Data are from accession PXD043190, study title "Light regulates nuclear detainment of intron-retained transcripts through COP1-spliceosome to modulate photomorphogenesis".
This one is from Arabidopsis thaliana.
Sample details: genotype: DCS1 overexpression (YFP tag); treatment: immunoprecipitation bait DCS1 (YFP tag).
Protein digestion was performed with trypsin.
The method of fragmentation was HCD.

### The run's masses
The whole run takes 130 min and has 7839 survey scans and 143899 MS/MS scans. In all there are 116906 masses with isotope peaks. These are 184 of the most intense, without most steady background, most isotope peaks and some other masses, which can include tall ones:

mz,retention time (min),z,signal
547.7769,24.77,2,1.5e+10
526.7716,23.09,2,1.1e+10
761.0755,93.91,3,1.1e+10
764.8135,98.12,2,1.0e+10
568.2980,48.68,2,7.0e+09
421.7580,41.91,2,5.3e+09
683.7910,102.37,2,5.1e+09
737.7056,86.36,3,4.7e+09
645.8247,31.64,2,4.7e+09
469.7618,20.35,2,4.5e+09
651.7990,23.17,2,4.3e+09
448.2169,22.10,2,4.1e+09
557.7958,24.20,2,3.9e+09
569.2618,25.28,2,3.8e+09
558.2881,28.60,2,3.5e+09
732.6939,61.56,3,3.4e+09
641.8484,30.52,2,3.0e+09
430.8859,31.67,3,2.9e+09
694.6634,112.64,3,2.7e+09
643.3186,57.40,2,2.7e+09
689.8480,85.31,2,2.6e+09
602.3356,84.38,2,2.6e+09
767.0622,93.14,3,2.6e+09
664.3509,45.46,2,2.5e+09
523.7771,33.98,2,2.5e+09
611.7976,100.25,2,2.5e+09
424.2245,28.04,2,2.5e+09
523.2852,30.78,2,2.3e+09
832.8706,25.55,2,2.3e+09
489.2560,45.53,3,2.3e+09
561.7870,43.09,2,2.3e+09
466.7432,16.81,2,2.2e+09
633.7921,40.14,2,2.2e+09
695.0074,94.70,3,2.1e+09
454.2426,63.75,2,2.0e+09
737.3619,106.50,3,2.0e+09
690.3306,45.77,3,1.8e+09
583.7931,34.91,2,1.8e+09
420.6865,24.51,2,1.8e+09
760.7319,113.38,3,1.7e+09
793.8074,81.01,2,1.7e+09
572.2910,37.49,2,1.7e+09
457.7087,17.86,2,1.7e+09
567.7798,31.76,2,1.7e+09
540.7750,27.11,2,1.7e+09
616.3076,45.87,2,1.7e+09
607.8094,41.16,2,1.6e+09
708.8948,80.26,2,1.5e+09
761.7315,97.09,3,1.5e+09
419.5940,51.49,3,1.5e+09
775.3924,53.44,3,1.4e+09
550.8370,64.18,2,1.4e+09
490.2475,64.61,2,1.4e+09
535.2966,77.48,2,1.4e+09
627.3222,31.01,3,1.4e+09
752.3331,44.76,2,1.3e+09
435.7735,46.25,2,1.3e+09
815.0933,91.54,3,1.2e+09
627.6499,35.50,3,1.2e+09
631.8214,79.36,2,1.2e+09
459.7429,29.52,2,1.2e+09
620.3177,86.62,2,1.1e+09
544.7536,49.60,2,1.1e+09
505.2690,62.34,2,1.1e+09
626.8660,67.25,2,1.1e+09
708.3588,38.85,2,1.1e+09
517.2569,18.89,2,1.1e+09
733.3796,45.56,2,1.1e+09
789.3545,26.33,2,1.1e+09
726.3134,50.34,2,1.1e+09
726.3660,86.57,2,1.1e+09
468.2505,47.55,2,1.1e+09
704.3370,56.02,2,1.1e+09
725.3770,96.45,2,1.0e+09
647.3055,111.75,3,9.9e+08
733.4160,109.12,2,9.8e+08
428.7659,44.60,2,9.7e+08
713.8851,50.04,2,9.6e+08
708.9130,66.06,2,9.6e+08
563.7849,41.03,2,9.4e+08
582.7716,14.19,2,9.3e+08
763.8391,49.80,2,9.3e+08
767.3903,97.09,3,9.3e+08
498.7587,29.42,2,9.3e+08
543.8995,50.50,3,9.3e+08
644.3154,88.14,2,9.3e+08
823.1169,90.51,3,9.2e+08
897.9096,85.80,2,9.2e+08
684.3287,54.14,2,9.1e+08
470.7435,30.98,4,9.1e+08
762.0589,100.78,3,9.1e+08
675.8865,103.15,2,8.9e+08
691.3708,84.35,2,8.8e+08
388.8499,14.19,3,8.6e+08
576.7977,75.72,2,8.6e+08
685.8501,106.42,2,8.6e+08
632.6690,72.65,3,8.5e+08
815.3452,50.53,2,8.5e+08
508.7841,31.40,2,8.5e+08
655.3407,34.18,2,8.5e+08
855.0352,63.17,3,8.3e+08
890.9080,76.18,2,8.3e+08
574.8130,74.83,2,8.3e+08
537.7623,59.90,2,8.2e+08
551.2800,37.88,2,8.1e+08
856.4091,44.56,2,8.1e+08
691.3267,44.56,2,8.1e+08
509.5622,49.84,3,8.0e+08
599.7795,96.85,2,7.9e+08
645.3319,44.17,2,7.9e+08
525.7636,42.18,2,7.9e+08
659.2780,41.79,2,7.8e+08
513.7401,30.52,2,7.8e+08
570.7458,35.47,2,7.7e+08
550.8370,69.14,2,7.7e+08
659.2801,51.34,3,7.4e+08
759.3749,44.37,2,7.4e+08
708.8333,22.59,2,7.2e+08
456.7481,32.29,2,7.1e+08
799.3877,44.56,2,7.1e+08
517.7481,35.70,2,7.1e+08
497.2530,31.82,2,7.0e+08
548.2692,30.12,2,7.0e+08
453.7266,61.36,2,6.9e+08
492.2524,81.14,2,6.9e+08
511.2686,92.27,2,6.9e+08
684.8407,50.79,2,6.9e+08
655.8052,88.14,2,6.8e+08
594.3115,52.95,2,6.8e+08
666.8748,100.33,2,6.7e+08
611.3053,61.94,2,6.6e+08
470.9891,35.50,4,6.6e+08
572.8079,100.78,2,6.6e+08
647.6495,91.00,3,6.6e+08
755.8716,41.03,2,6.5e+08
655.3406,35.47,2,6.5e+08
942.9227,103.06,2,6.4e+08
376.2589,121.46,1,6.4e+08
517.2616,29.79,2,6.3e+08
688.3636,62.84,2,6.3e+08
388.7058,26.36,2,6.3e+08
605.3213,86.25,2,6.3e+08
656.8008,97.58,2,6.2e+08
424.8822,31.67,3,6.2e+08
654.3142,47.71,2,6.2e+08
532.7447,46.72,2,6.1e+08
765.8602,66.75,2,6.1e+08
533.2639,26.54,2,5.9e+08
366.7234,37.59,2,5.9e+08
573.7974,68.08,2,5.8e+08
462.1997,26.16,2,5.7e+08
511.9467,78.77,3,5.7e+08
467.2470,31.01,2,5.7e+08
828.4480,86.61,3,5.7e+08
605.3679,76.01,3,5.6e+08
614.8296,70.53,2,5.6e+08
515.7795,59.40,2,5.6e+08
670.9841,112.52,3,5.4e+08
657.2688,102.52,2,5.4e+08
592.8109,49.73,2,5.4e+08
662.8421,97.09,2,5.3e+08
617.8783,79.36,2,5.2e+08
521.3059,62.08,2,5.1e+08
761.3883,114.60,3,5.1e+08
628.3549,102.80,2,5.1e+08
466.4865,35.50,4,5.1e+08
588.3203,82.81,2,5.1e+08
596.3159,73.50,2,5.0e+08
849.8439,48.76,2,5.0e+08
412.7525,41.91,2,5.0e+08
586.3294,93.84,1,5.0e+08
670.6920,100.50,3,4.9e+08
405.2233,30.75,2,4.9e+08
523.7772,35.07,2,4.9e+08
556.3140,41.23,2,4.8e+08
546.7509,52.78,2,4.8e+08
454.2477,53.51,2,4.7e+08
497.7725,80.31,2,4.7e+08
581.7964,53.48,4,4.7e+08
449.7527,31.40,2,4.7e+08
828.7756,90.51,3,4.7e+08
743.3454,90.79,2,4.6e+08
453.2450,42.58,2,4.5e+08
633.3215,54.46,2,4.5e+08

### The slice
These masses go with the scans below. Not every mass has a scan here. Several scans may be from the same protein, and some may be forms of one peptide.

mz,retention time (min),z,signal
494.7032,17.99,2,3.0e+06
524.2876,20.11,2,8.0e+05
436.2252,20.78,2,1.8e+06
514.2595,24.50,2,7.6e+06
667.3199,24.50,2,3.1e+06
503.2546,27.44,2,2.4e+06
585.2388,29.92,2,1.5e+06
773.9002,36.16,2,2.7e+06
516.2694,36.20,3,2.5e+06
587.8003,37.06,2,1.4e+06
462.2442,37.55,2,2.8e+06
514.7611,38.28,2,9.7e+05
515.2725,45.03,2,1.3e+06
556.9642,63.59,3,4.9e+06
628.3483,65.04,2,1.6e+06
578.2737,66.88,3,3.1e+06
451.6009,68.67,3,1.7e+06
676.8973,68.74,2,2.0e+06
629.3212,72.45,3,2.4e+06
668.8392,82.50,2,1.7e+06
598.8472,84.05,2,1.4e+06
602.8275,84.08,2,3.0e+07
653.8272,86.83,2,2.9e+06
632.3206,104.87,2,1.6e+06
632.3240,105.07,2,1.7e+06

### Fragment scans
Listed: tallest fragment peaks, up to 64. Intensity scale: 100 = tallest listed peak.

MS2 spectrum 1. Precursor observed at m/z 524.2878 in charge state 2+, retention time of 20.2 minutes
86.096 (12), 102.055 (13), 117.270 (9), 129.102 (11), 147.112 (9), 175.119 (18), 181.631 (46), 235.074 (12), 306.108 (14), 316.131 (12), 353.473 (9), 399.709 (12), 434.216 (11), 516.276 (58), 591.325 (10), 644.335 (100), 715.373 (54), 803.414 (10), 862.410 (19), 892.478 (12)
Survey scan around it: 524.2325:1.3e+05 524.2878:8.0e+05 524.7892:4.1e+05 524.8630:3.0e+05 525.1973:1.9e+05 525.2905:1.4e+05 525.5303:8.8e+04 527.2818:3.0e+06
Peak assignments: -
Best candidate: no confident match

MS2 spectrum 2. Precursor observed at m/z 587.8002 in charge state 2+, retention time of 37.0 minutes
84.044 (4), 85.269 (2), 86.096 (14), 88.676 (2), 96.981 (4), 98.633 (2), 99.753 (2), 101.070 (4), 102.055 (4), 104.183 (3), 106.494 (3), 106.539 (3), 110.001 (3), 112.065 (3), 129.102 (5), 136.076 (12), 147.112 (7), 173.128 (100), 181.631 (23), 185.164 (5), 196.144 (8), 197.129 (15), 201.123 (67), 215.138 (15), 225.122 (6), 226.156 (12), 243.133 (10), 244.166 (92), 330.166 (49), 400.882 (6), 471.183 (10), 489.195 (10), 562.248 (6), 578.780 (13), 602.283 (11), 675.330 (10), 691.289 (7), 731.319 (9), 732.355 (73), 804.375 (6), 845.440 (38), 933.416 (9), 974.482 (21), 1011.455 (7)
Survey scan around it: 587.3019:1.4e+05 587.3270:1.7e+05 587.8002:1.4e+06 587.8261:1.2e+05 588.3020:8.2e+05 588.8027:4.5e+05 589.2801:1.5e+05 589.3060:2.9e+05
Peak assignments: 173.128 (a2+), 244.166 (y2+), 732.355 (y8+), 201.123 (b2+), 330.166 (b3+), 845.440 (y9+), 974.482 (y10+), 215.138 (int LE-CO), 86.096 (imm(L/I)), 226.156 (y2-H2O+), 675.330 (y7+), 243.133 (int LE), 147.112 (y1+), 225.122 (int LE-H2O), 129.102 (y1-H2O+), 102.055 (imm(E)), 84.044 (imm(E-H2O))
Best candidate: SLEIGSGTADPK
Confidence in the match: secure, 99%
From: hypothetical protein (AT9943_LOCUS14375, A0A7G2EX61)

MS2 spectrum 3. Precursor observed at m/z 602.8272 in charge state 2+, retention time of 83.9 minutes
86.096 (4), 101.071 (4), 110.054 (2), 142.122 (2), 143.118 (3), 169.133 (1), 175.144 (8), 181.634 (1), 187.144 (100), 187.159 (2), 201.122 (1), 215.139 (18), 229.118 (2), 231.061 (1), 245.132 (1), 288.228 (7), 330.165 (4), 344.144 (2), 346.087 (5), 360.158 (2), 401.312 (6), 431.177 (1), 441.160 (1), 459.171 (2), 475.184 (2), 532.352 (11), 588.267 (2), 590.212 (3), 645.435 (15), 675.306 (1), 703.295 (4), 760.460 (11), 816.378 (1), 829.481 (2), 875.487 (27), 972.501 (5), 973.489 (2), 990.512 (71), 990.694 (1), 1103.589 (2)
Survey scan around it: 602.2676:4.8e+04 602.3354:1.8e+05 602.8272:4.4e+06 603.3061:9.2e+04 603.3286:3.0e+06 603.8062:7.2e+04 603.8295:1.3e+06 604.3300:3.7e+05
Peak assignments: -
Best candidate: unknown

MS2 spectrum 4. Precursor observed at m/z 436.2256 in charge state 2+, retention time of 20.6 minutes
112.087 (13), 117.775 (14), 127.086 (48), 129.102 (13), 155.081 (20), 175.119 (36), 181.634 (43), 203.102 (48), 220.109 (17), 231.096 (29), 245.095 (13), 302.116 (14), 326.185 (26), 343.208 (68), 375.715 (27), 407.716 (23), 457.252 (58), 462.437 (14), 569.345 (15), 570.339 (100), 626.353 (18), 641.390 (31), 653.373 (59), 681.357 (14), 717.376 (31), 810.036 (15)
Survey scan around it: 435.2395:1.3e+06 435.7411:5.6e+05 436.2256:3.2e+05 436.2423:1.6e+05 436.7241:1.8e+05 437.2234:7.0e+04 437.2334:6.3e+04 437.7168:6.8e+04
Peak assignments: 570.339 (y5+), 343.208 (y3+), 653.373 (y6-CH4SO+), 457.252 (y4+), 127.086 (a2+), 175.119 (y1+), 717.376 (y6+), 375.715 (y7-CH4SO++), 326.185 (y3-NH3+), 407.716 (y7++), 155.081 (b2+), 302.116 (b3+), 245.095 (int PM[Oxidation]), 112.087 (imm(R-NH3))
Best candidate: GPM[Oxidation]LNPAR
Confidence in the match: secure, 99%
From: Anthranilate phosphoribosyltransferase, chloroplastic (PAT1, Q02166)

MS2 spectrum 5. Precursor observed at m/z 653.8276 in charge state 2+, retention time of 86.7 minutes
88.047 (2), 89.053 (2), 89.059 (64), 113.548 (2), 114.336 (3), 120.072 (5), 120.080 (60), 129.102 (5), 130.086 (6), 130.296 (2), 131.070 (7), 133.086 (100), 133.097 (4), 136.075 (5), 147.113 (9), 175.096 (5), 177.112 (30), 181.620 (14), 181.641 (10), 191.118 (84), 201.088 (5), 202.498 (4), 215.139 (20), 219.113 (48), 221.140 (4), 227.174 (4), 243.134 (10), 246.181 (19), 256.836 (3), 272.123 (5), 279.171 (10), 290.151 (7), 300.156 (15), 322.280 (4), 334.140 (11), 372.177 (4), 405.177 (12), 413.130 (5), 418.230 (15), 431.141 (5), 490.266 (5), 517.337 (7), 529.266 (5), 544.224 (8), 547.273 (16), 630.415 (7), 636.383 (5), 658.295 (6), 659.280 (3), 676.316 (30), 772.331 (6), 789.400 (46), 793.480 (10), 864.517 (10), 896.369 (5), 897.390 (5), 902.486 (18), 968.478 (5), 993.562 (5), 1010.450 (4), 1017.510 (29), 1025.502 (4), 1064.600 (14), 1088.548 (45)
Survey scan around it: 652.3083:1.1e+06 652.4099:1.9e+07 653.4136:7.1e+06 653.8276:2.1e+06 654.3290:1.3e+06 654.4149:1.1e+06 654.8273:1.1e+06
Peak assignments: 191.118 (a2+), 120.080 (imm(F)), 219.113 (b2+), 789.400 (y7+), 1088.548 (y10+), 676.316 (y6+), 1017.510 (y9+), 215.139 (int LE-CO), 246.181 (y2+), 902.486 (y8+), 547.273 (y5+), 300.156 (int ADL), 418.230 (y4+), 405.177 (b4+), 334.140 (int FAD), 243.134 (int LE), 147.113 (y1+), 290.151 (b3+), 130.086 (y1-NH3+), 529.266 (y5-H2O+), 431.141 (int EEGD), 272.123 (int GDV), 129.102 (y1-H2O+), 372.177 (int LEE), 227.174 (int LL)
Best candidate: AFADLLEEGDVK
Confidence in the match: secure, 99%
From: hypothetical protein (AT9943_LOCUS14375, A0A7G2EX61)

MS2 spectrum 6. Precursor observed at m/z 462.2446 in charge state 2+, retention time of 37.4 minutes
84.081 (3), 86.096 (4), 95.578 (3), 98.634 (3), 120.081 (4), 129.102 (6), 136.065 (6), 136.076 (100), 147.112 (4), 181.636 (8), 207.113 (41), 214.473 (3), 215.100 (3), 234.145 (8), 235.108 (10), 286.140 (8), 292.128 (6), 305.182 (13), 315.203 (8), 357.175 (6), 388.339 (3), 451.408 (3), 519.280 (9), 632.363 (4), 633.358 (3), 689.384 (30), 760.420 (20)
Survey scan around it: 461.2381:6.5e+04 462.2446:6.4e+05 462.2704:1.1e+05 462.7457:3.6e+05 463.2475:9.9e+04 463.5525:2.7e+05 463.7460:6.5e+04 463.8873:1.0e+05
Peak assignments: 136.076 (imm(Y)), 207.113 (a2+), 689.384 (y7+), 760.420 (y8+), 305.182 (y3+), 235.108 (b2+), 519.280 (y5+), 286.140 (int GLD), 234.145 (y2+), 357.175 (int AGLD), 129.102 (y1-H2O+), 292.128 (b3+), 86.096 (imm(L/I)), 147.112 (y1+), 632.363 (y6+), 84.081 (imm(K-NH3))
Best candidate: YAGLDVASK
Confidence in the match: secure, 99%
From: Aminopeptidase P2 (APP2, Q8RY11)

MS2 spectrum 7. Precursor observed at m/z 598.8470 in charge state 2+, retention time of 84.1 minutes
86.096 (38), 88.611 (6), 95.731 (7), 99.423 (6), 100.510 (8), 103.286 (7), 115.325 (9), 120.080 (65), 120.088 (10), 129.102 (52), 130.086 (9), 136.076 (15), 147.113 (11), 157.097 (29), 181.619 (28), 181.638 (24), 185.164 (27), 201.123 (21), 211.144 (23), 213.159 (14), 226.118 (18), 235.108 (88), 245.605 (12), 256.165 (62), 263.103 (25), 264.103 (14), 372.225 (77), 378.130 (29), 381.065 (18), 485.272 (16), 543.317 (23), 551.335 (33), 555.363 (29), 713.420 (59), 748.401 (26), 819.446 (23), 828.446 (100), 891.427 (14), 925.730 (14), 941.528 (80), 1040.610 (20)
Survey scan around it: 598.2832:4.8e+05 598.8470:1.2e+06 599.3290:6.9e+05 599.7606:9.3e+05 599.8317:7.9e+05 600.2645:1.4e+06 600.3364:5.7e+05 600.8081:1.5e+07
Peak assignments: 828.446 (y8+), 941.528 (y9+), 256.165 (b3+), 713.420 (y7+), 129.102 (a2+), 86.096 (imm(L/I)), 157.097 (b2+), 185.164 (int VL-CO), 543.317 (y5+), 1040.610 (y10+), 213.159 (int VL), 147.113 (y1+), 130.086 (y1-NH3+)
Best candidate: GVVLDLGPEGIK
Confidence in the match: secure, 99%
From: Anthranilate phosphoribosyltransferase, chloroplastic (PAT1, Q02166)

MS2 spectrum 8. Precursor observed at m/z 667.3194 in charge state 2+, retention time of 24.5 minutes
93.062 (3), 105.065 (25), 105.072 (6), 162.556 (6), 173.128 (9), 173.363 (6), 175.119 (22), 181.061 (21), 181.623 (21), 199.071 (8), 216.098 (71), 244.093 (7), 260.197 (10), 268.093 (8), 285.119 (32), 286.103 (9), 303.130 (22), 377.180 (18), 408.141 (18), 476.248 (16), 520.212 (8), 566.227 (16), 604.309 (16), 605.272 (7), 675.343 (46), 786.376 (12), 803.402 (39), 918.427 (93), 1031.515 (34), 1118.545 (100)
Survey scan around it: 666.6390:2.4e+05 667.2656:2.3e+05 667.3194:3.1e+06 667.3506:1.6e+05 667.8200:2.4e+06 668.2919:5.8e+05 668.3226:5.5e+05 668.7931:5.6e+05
Peak assignments: 1118.545 (y10+), 918.427 (y8+), 216.098 (b2+), 675.343 (y6+), 803.402 (y7+), 1031.515 (y9+), 285.119 (b3-H2O+), 175.119 (y1+), 303.130 (b3+), 377.180 (y3+), 604.309 (y5+), 476.248 (y4+), 786.376 (y7-NH3+), 286.103 (b3-NH3+), 199.071 (b2-NH3+), 244.093 (int DQ)
Best candidate: SQSIDQAQVSDR
Confidence in the match: secure, 99%
From: hypothetical protein (AT9943_LOCUS7923, A0A7G2EEJ6)

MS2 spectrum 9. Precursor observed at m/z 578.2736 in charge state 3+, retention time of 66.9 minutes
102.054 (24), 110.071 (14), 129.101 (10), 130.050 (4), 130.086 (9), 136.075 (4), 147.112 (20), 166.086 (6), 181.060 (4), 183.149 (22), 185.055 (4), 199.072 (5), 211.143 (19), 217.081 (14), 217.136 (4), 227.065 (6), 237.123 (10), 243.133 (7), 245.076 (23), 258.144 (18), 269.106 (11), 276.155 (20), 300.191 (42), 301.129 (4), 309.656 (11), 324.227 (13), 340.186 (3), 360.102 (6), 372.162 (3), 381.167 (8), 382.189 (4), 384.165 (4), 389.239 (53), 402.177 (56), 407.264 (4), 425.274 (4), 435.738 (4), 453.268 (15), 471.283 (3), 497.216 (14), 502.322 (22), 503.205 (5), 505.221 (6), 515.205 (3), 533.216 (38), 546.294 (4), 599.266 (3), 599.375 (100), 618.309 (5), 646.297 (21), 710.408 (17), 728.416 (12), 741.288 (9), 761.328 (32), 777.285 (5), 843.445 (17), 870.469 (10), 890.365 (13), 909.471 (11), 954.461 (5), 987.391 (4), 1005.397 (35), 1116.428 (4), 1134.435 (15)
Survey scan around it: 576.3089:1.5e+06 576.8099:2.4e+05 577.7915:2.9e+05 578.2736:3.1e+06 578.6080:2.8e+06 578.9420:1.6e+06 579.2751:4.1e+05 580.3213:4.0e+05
Peak assignments: 599.375 (y5+), 402.177 (b3+), 389.239 (y3+), 300.191 (y5++), 533.216 (b4+), 1005.397 (b8+), 761.328 (b6+), 102.054 (imm(E)), 245.076 (int DE), 502.322 (y4+), 183.149 (int PI-CO), 646.297 (b5+), 147.112 (y1+), 276.155 (y2+), 211.143 (int PI), 258.144 (y2-H2O+), 710.408 (y6-H2O+), 843.445 (y7+), 1134.435 (b9+), 453.268 (int EPIL), 110.071 (imm(H)), 217.081 (int DE-CO), 497.216 (int HMID), 324.227 (int PIL), 890.365 (b7+), 728.416 (y6+), 269.106 (int HM), 237.123 (a2+), 129.101 (y1-H2O+), 130.086 (y1-NH3+), 381.167 (b6++), 243.133 (int LE), 227.065 (int DE-H2O), 360.102 (int DED), 505.221 (a4+), 503.205 (b8++), 618.309 (a5+), 382.189 (int HMI), 384.165 (b3-H2O+), 987.391 (b8-H2O+), 136.075 (imm(Y)), 1116.428 (b9-H2O+), 301.129 (int YH), 372.162 (b6-H2O++), 515.205 (b4-H2O+), 340.186 (int EPI)
Best candidate: TYHMIDEDEPILEK
Confidence in the match: secure, 99%
From: Nucleosome assembly protein 1;2 (NAP1;2, Q9ZUP3)

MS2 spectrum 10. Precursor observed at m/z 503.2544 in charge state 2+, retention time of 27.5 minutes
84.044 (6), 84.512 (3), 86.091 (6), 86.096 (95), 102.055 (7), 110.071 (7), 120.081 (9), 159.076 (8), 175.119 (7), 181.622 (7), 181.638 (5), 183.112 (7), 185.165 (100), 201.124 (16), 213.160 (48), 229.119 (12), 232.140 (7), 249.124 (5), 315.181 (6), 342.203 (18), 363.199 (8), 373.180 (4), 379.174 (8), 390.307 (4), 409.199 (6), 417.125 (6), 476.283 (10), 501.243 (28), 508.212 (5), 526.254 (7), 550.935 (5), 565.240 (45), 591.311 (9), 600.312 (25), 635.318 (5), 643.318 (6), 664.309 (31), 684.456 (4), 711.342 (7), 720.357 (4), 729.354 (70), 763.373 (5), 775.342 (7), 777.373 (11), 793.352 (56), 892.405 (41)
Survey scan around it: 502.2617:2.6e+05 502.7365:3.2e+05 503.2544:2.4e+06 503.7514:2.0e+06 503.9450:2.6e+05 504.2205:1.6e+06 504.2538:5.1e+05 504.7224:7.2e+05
Peak assignments: 185.165 (a2+), 86.096 (imm(L/I)), 729.354 (y7-CH4SO+), 793.352 (y7+), 213.160 (b2+), 565.240 (y5+), 664.309 (y6+), 501.243 (y5-CH4SO+), 600.312 (y6-CH4SO+), 342.203 (b3+), 201.124 (int VE-CO), 229.119 (int VE), 379.174 (y3+), 175.119 (y1+), 102.055 (imm(E)), 775.342 (y7-H2O+), 232.140 (y2+), 84.044 (imm(E-H2O))
Best candidate: LVEVGEM[Oxidation]GR
Confidence in the match: secure, 99%
From: Peroxisomal membrane protein 11D (PEX11D, O80845)

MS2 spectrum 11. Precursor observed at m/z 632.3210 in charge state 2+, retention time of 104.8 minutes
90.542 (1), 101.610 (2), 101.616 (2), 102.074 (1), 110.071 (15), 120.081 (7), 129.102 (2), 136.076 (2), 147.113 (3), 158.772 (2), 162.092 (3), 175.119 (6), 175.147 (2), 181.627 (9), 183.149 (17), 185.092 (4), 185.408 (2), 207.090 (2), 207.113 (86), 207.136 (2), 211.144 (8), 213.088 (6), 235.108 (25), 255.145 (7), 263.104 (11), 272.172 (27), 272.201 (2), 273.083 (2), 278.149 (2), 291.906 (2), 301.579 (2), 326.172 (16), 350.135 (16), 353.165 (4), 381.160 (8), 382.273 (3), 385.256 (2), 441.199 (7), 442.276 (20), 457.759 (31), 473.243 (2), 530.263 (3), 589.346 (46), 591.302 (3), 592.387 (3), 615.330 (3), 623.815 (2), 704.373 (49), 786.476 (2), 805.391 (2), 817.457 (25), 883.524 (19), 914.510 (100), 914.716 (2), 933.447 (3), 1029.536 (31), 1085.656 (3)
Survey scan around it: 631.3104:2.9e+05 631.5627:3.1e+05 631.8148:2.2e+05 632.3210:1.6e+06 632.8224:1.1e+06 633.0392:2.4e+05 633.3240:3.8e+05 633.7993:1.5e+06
Peak assignments: 914.510 (y8+), 207.113 (a2+), 704.373 (y6+), 589.346 (y5+), 457.759 (y8++), 1029.536 (y9+), 272.172 (y2+), 817.457 (y7+), 235.108 (b2+), 442.276 (y4+), 183.149 (int PL-CO), 326.172 (int DPL), 350.135 (b3+), 263.104 (int FD), 211.144 (int PL), 255.145 (y2-NH3+), 120.081 (imm(F)), 441.199 (int DPLD), 213.088 (int DP), 175.119 (y1+), 185.092 (int DP-CO), 530.263 (int PLDFG), 385.256 (y3+), 473.243 (int FDPL), 623.815 (prec-NH3++)
Best candidate: SFDPLDFGIPR
Confidence in the match: secure, 99%
From: Anthranilate phosphoribosyltransferase, chloroplastic (PAT1, Q02166)

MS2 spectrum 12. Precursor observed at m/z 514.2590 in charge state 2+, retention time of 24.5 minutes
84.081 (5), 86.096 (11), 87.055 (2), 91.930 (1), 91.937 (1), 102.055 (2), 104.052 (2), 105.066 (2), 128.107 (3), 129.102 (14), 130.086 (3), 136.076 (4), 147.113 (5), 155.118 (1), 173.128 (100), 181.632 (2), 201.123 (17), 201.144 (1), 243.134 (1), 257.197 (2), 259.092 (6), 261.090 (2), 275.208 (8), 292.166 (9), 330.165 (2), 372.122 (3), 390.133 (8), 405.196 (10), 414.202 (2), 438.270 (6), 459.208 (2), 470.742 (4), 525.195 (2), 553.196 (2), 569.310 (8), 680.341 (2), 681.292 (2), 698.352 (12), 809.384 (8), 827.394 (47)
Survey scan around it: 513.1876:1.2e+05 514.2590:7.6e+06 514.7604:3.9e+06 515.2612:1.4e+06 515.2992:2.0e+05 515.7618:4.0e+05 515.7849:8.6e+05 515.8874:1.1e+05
Peak assignments: 173.128 (a2+), 827.394 (y6+), 201.123 (b2+), 129.102 (y1-H2O+), 698.352 (y5+), 86.096 (imm(L/I)), 405.196 (y6-H2O++), 292.166 (int YK), 275.208 (y2+), 809.384 (y6-H2O+), 569.310 (y4+), 390.133 (int EEM), 438.270 (y3+), 259.092 (int EE), 147.113 (y1+), 84.081 (imm(K-NH3)), 136.076 (imm(Y)), 470.742 (y7++), 372.122 (int EEM-H2O), 130.086 (y1-NH3+), 553.196 (int EEMY), 330.165 (b3+), 257.197 (y2-H2O+), 459.208 (b4+), 414.202 (y6++), 102.055 (imm(E)), 680.341 (y5-H2O+), 104.052 (imm(M)), 261.090 (int EM), 243.134 (int IE)
Best candidate: SIEEMYKK
Confidence in the match: secure, 99%
From: Large ribosomal subunit protein uL18y (RPL5B, P49227)

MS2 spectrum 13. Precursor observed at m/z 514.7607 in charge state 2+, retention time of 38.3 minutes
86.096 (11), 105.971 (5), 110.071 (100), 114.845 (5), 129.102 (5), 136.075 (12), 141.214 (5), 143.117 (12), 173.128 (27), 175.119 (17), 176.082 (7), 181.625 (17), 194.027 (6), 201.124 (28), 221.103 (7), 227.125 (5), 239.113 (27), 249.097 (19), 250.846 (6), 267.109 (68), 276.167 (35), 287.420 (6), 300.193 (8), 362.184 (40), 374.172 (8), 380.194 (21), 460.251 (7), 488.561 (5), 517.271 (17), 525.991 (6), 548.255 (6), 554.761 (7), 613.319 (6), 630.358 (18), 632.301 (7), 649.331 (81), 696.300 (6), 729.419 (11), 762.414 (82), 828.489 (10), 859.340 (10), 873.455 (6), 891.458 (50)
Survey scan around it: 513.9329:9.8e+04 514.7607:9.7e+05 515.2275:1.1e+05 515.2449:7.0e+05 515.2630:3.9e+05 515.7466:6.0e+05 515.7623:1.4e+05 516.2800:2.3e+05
Peak assignments: 110.071 (imm(H)), 762.414 (y6+), 649.331 (y5+), 267.109 (b2+), 891.458 (y7+), 362.184 (b3-H2O+), 276.167 (y2+), 239.113 (a2+), 380.194 (b3+), 249.097 (b2-H2O+), 175.119 (y1+), 86.096 (imm(L/I)), 374.172 (int PFE), 632.301 (y5-NH3+), 873.455 (y7-H2O+)
Best candidate: HELPFETR
Confidence in the match: probable, 85%
From: Lysosomal Pro-X carboxypeptidase (At2g24280, A0A654EVN4)

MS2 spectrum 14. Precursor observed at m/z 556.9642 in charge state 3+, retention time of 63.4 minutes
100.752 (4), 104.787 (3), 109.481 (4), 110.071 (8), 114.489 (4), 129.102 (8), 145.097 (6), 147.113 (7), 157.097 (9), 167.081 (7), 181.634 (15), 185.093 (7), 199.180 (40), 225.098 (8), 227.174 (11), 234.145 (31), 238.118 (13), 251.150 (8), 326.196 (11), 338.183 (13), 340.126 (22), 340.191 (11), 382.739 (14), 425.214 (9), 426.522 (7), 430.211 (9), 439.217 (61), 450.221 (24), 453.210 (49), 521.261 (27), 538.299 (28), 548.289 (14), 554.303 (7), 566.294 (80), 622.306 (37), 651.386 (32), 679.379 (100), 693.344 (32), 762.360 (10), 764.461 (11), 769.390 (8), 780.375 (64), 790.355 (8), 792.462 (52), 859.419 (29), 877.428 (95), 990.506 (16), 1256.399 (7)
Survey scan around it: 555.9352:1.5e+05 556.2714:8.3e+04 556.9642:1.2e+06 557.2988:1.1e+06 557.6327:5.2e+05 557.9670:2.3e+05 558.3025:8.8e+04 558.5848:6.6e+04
Peak assignments: 679.379 (b6+), 877.428 (y9+), 566.294 (b5+), 780.375 (y8+), 439.217 (y9++), 792.462 (b7+), 453.210 (int LDSH), 199.180 (a2+), 622.306 (y6+), 693.344 (y7+), 651.386 (a6+), 234.145 (y2+), 859.419 (y9-H2O+), 538.299 (a5+), 521.261 (y5+), 450.221 (y4+), 340.126 (int DSH), 990.506 (y10+), 548.289 (b5-H2O+), 338.183 (int SHL), 227.174 (b2+), 340.191 (b6++), 762.360 (y8-H2O+), 157.097 (int PS-CO), 430.211 (y9-H2O++), 769.390 (y15-H2O++), 251.150 (int HL), 129.102 (y1-H2O+), 110.071 (imm(H)), 225.098 (int SH), 147.113 (y1+), 185.093 (int PS), 167.081 (int PS-H2O)
Best candidate: LLDSHLIPSATASESK
Confidence in the match: secure, 99%
From: 14-3-3-like protein G-BOX factor 14 kappa (GRF8, P48348)

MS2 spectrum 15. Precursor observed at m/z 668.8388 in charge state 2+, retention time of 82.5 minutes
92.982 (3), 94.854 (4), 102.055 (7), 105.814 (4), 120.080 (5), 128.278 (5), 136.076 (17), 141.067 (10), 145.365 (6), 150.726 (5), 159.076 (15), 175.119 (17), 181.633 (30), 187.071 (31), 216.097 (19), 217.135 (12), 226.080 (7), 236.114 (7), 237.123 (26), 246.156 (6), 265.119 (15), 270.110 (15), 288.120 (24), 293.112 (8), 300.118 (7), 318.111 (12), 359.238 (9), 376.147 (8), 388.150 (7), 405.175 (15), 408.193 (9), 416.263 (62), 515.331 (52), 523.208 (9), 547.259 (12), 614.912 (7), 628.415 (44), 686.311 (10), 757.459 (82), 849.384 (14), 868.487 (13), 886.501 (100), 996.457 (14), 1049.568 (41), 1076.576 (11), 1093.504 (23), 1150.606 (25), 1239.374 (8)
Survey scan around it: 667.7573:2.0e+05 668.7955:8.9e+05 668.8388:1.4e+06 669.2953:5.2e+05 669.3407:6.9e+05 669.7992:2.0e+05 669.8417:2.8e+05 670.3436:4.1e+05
Peak assignments: 886.501 (y8+), 757.459 (y7+), 416.263 (y4+), 515.331 (y5+), 628.415 (y6+), 1049.568 (y9+), 187.071 (b2+), 237.123 (int TY-CO), 1150.606 (y10+), 288.120 (b3+), 175.119 (y1+), 136.076 (imm(Y)), 270.110 (b3-H2O+), 159.076 (a2+), 265.119 (int TY), 868.487 (y8-H2O+), 359.238 (y3+), 523.208 (int ETYE), 293.112 (int YE), 102.055 (imm(E)), 246.156 (y2+)
Best candidate: GETYEEIVGLAR
Confidence in the match: secure, 99%
From: Anthranilate phosphoribosyltransferase, chloroplastic (PAT1, Q02166)

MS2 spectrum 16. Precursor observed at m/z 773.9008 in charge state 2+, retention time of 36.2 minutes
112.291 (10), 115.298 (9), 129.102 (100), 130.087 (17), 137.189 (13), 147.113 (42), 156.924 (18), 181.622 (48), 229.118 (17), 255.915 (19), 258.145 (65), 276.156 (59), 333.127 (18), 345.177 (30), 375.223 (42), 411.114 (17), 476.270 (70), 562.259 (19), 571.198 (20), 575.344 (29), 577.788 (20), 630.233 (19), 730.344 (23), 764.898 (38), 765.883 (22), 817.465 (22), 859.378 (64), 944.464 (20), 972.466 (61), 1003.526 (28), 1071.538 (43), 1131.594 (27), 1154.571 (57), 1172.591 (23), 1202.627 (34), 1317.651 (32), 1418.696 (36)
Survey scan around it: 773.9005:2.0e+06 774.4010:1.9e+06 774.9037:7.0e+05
Peak assignments: 129.102 (y1-H2O+), 476.270 (y4+), 258.145 (y2-H2O+), 859.378 (b8+), 972.466 (b9+), 276.156 (y2+), 1154.571 (b11-H2O+), 1071.538 (b10+), 147.113 (y1+), 375.223 (y3+), 764.898 (prec-H2O++), 1418.696 (y13+), 1202.627 (y11+), 1317.651 (y12+), 345.177 (b3+), 575.344 (y5+), 1003.526 (y9+), 1131.594 (y10+), 730.344 (b7+), 1172.591 (b11+), 817.465 (y7+), 944.464 (a9+), 577.788 (b11-H2O++), 229.118 (int VE), 130.087 (y1-NH3+)
Best candidate: KTDAQADEIVTVEK
Confidence in the match: secure, 99%
From: Small ribosomal subunit protein bS20c (AT9943_LOCUS11094, A0A7G2ELT2)

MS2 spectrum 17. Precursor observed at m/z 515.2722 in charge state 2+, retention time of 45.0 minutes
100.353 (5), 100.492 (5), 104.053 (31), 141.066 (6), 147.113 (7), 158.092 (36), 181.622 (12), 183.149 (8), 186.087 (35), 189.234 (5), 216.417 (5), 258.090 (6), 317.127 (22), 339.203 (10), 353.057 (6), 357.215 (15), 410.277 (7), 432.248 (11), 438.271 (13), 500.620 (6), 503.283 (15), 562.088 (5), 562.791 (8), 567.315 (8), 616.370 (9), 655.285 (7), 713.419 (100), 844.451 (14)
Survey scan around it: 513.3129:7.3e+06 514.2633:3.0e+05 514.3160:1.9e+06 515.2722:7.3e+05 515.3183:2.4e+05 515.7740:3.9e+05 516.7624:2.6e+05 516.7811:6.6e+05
Peak assignments: 713.419 (y7+), 158.092 (a2+), 186.087 (b2+), 104.053 (imm(M)), 317.127 (b3+), 503.283 (y5+), 357.215 (y7++), 844.451 (y8+), 438.271 (int PLAGV), 432.248 (y4+), 339.203 (int PLAG), 616.370 (y6+), 567.315 (int PLAGVE), 147.113 (y1+)
Best candidate: NAMPLAGVEK
Confidence in the match: secure, 99%
From: Phosphoserine aminotransferase 1, chloroplastic (PSAT1, Q96255) (or a close relative)

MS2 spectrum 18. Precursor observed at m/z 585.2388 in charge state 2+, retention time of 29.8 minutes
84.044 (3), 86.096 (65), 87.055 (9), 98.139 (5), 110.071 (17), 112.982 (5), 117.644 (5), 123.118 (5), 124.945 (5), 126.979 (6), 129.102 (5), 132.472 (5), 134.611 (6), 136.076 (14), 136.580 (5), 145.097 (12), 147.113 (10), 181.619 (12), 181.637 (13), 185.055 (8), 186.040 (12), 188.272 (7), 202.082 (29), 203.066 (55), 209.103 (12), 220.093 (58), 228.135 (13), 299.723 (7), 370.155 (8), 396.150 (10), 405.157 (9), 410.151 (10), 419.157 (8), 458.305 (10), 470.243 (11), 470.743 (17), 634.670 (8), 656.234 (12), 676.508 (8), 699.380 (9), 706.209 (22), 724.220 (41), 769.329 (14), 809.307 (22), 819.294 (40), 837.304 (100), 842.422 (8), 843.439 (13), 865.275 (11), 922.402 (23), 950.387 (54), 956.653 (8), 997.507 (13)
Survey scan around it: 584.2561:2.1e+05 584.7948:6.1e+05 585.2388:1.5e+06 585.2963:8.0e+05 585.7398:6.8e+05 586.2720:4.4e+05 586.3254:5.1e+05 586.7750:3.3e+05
Peak assignments: -
Best candidate: unassigned

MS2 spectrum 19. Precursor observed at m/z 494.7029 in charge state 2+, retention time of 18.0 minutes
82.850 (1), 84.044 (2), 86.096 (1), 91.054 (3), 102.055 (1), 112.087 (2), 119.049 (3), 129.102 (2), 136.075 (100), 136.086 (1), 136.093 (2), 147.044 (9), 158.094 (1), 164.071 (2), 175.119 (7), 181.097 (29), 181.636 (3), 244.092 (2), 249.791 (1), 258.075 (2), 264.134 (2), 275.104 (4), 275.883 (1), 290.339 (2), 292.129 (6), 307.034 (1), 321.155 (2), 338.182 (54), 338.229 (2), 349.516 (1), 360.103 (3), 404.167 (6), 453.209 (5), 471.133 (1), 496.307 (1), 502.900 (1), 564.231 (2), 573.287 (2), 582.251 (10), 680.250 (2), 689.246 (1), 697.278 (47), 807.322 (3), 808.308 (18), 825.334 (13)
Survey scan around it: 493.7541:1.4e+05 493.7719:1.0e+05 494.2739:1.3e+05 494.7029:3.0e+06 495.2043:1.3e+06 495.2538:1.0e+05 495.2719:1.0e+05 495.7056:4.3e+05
Peak assignments: 136.075 (imm(Y)), 338.182 (y2+), 697.278 (y5+), 808.308 (y6-NH3+), 825.334 (y6+), 582.251 (y4+), 175.119 (y1+), 292.129 (b2+), 404.167 (y6-H2O++), 453.209 (y3+), 275.104 (b2-NH3+), 807.322 (y6-H2O+), 360.103 (int DED), 321.155 (y2-NH3+), 680.250 (y5-NH3+), 244.092 (int QD), 264.134 (a2+), 112.087 (imm(R-NH3)), 84.044 (imm(E-H2O)), 102.055 (imm(E)), 158.094 (y1-NH3+)
Best candidate: YQDEDYR
Confidence in the match: secure, 99%
From: Peroxisomal membrane protein 11D (PEX11D, O80845)

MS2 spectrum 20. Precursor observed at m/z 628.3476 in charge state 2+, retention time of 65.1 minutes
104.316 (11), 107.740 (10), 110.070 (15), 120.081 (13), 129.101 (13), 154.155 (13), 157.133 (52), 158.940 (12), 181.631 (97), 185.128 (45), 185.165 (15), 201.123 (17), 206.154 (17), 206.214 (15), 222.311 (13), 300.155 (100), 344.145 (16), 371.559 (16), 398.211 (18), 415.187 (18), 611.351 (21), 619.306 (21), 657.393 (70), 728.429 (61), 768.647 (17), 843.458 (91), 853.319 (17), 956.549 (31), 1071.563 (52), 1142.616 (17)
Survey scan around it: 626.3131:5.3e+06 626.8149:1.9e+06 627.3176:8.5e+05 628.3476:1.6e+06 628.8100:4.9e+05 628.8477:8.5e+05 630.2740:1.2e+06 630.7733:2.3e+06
Peak assignments: 300.155 (b3+), 843.458 (y8+), 657.393 (y6+), 728.429 (y7+), 1071.563 (y10+), 157.133 (a2+), 185.128 (b2+), 956.549 (y9+), 344.145 (int DLD), 129.101 (y1-H2O+)
Best candidate: LADLDAPTQALK
Confidence in the match: secure, 99%
From: Probable UDP-arabinopyranose mutase 5 (RGP5, Q9FFD2)

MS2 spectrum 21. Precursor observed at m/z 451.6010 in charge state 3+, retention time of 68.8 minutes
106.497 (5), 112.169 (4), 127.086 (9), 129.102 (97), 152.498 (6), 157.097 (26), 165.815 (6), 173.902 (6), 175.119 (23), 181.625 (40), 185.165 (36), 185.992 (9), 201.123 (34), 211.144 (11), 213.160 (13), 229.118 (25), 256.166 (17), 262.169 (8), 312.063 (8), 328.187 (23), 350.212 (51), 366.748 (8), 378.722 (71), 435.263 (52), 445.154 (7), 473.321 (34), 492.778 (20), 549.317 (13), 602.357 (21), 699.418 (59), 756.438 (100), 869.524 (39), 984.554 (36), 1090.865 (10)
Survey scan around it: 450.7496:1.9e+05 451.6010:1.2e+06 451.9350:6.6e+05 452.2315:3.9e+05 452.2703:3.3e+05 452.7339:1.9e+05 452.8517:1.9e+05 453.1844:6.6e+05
Relative to scan 7, the neutral mass is about 156.10 Da heavier. Recurring here: scan 7's b2+ and b3+. Shifted by that mass: that scan's y5+ to 699.418 (y6+ here), y7+ to 869.524 (y8+ here), y8+ to 984.554 (y9+ here).
Peak assignments: 756.438 (y7+), 129.102 (a2+), 378.722 (y7++), 699.418 (y6+), 435.263 (y8++), 350.212 (y6++), 869.524 (y8+), 185.165 (int VL-CO), 984.554 (y9+), 201.123 (int LD-CO), 473.321 (y4+), 157.097 (b2+), 229.118 (int LD), 175.119 (y1+), 328.187 (int VLD), 602.357 (y5+), 492.778 (y9++), 256.166 (b3+), 213.160 (int VL), 549.317 (y10++)
Best candidate: GVVLDLGPEGIKR
Confidence in the match: secure, 99%
From: Anthranilate phosphoribosyltransferase, chloroplastic (PAT1, Q02166)

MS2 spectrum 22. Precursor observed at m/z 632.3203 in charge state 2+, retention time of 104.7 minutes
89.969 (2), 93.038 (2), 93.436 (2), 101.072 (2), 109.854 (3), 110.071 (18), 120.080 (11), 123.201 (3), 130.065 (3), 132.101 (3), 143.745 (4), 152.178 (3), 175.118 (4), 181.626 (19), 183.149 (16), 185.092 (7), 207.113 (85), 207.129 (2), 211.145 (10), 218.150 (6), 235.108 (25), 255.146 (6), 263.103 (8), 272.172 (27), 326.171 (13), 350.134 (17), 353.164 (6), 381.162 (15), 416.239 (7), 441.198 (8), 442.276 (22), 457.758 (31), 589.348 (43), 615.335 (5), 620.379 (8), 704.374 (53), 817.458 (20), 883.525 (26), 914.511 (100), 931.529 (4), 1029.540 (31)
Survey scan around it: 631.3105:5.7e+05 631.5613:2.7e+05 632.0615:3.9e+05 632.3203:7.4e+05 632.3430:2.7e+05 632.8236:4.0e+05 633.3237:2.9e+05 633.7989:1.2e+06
The same precursor as scan 11 and at about the same time. Shared peaks include that scan's y2+, y4+, y5+, y6+, y7+, y8+, y8++ and y9+.
Peak assignments: 914.511 (y8+), 207.113 (a2+), 704.374 (y6+), 589.348 (y5+), 1029.540 (y9+), 457.758 (y8++), 272.172 (y2+), 235.108 (b2+), 442.276 (y4+), 817.458 (y7+), 350.134 (b3+), 183.149 (int PL-CO), 326.171 (int DPL), 120.080 (imm(F)), 211.145 (int PL), 441.198 (int DPLD), 263.103 (int FD), 255.146 (y2-NH3+), 175.118 (y1+)
Best candidate: SFDPLDFGIPR
Confidence in the match: secure, 99%
From: Anthranilate phosphoribosyltransferase, chloroplastic (PAT1, Q02166)

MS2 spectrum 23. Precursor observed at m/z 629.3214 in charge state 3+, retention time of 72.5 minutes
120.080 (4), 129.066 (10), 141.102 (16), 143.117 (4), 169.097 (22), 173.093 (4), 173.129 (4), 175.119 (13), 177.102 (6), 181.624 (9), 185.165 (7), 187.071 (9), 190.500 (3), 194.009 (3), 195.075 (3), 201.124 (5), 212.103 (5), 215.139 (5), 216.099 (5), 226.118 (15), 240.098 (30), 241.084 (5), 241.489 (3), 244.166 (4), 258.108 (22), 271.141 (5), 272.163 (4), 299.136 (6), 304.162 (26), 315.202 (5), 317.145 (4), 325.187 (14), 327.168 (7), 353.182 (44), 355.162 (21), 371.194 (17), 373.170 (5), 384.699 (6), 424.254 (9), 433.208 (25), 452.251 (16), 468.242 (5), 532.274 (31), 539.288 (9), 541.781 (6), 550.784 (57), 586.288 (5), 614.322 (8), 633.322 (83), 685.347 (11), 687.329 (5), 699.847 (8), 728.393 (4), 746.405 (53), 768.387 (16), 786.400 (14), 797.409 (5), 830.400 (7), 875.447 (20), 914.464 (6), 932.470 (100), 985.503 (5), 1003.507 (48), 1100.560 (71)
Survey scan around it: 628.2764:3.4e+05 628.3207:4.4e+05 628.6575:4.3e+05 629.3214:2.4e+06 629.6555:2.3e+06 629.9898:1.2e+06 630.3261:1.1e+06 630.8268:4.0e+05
Peak assignments: 932.470 (y8+), 633.322 (y5+), 1100.560 (y10+), 550.784 (y10++), 746.405 (y6+), 1003.507 (y9+), 353.182 (b3-H2O+), 532.274 (y4+), 240.098 (b2-H2O+), 304.162 (y2+), 433.208 (y3+), 258.108 (b2+), 169.097 (int PA), 355.162 (int PAGE), 875.447 (y7+), 371.194 (b3+), 452.251 (b4-H2O+), 768.387 (b8-H2O+), 141.102 (int PA-CO), 226.118 (int PAG), 786.400 (b8+), 175.119 (y1+), 685.347 (b7+), 129.066 (int GA), 187.071 (int GE), 539.288 (b5-H2O+), 699.847 (y14-H2O++), 614.322 (b6+), 327.168 (int GATP), 914.464 (y8-H2O+), 541.781 (y10-H2O++), 216.099 (int SGA), 985.503 (y9-H2O+), 468.242 (int PAGEL), 215.139 (int LT), 241.084 (b2-NH3+), 201.124 (int TV), 317.145 (int SGAT), 728.393 (y6-H2O+), 173.093 (int AT), 173.129 (int TV-CO)
Best candidate: EQLVSGATPAGELTVEER
Confidence in the match: secure, 99%
From: 14-3-3-like protein G-BOX factor 14 kappa (GRF8, P48348)

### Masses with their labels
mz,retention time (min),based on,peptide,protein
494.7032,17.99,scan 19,YQDEDYR,PEX11D
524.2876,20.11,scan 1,unknown,-
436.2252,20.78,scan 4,GPM[Oxidation]LNPAR,PAT1
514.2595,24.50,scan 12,SIEEMYKK,RPL5B
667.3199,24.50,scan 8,SQSIDQAQVSDR,hypothetical protein (A0A7G2EEJ6)
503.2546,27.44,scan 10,LVEVGEM[Oxidation]GR,PEX11D
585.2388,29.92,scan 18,unknown,-
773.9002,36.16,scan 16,KTDAQADEIVTVEK,Small ribosomal subunit protein bS20c (A0A7G2ELT2)
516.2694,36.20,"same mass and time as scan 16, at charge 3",KTDAQADEIVTVEK,Small ribosomal subunit protein bS20c (A0A7G2ELT2)
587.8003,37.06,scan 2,SLEIGSGTADPK,hypothetical protein (A0A7G2EX61)
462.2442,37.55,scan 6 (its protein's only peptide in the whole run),YAGLDVASK,APP2 (rests on one peptide)
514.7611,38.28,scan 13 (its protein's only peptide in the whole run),HELPFETR,Lysosomal Pro-X carboxypeptidase (A0A654EVN4) (rests on one peptide)
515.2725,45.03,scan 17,NAMPLAGVEK,PSAT1 (or a close relative)
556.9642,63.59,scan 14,LLDSHLIPSATASESK,GRF8
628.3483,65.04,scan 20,LADLDAPTQALK,RGP5
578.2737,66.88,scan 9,TYHMIDEDEPILEK,NAP1;2
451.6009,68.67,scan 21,GVVLDLGPEGIKR,PAT1
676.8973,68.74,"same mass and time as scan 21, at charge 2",GVVLDLGPEGIKR,PAT1
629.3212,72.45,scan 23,EQLVSGATPAGELTVEER,GRF8
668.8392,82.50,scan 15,GETYEEIVGLAR,PAT1
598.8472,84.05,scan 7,GVVLDLGPEGIK,PAT1
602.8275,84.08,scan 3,unknown,-
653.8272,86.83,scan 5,AFADLLEEGDVK,hypothetical protein (A0A7G2EX61)
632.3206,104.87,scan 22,SFDPLDFGIPR,PAT1
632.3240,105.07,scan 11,SFDPLDFGIPR,PAT1

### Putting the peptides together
- Scans 2 and 5: 2 peptides of hypothetical protein (AT9943_LOCUS14375, A0A7G2EX61). These scans cover residues 11-22 and 608-619 of its 748 residues.
- Scans 4, 7, 11, 15, 21 and 22: 5 peptides of Anthranilate phosphoribosyltransferase, chloroplastic (PAT1, Q02166). These scans cover residues 153-164, 232-244, 283-290 and 350-360 of its 444 residues.
- Scans 10 and 19: 2 peptides of Peroxisomal membrane protein 11D (PEX11D, O80845). These scans cover residues 140-148 and 166-172 of its 236 residues.
- Scans 14 and 23: 2 peptides of 14-3-3-like protein G-BOX factor 14 kappa (GRF8, P48348). These scans cover residues 31-48 and 109-124 of its 248 residues.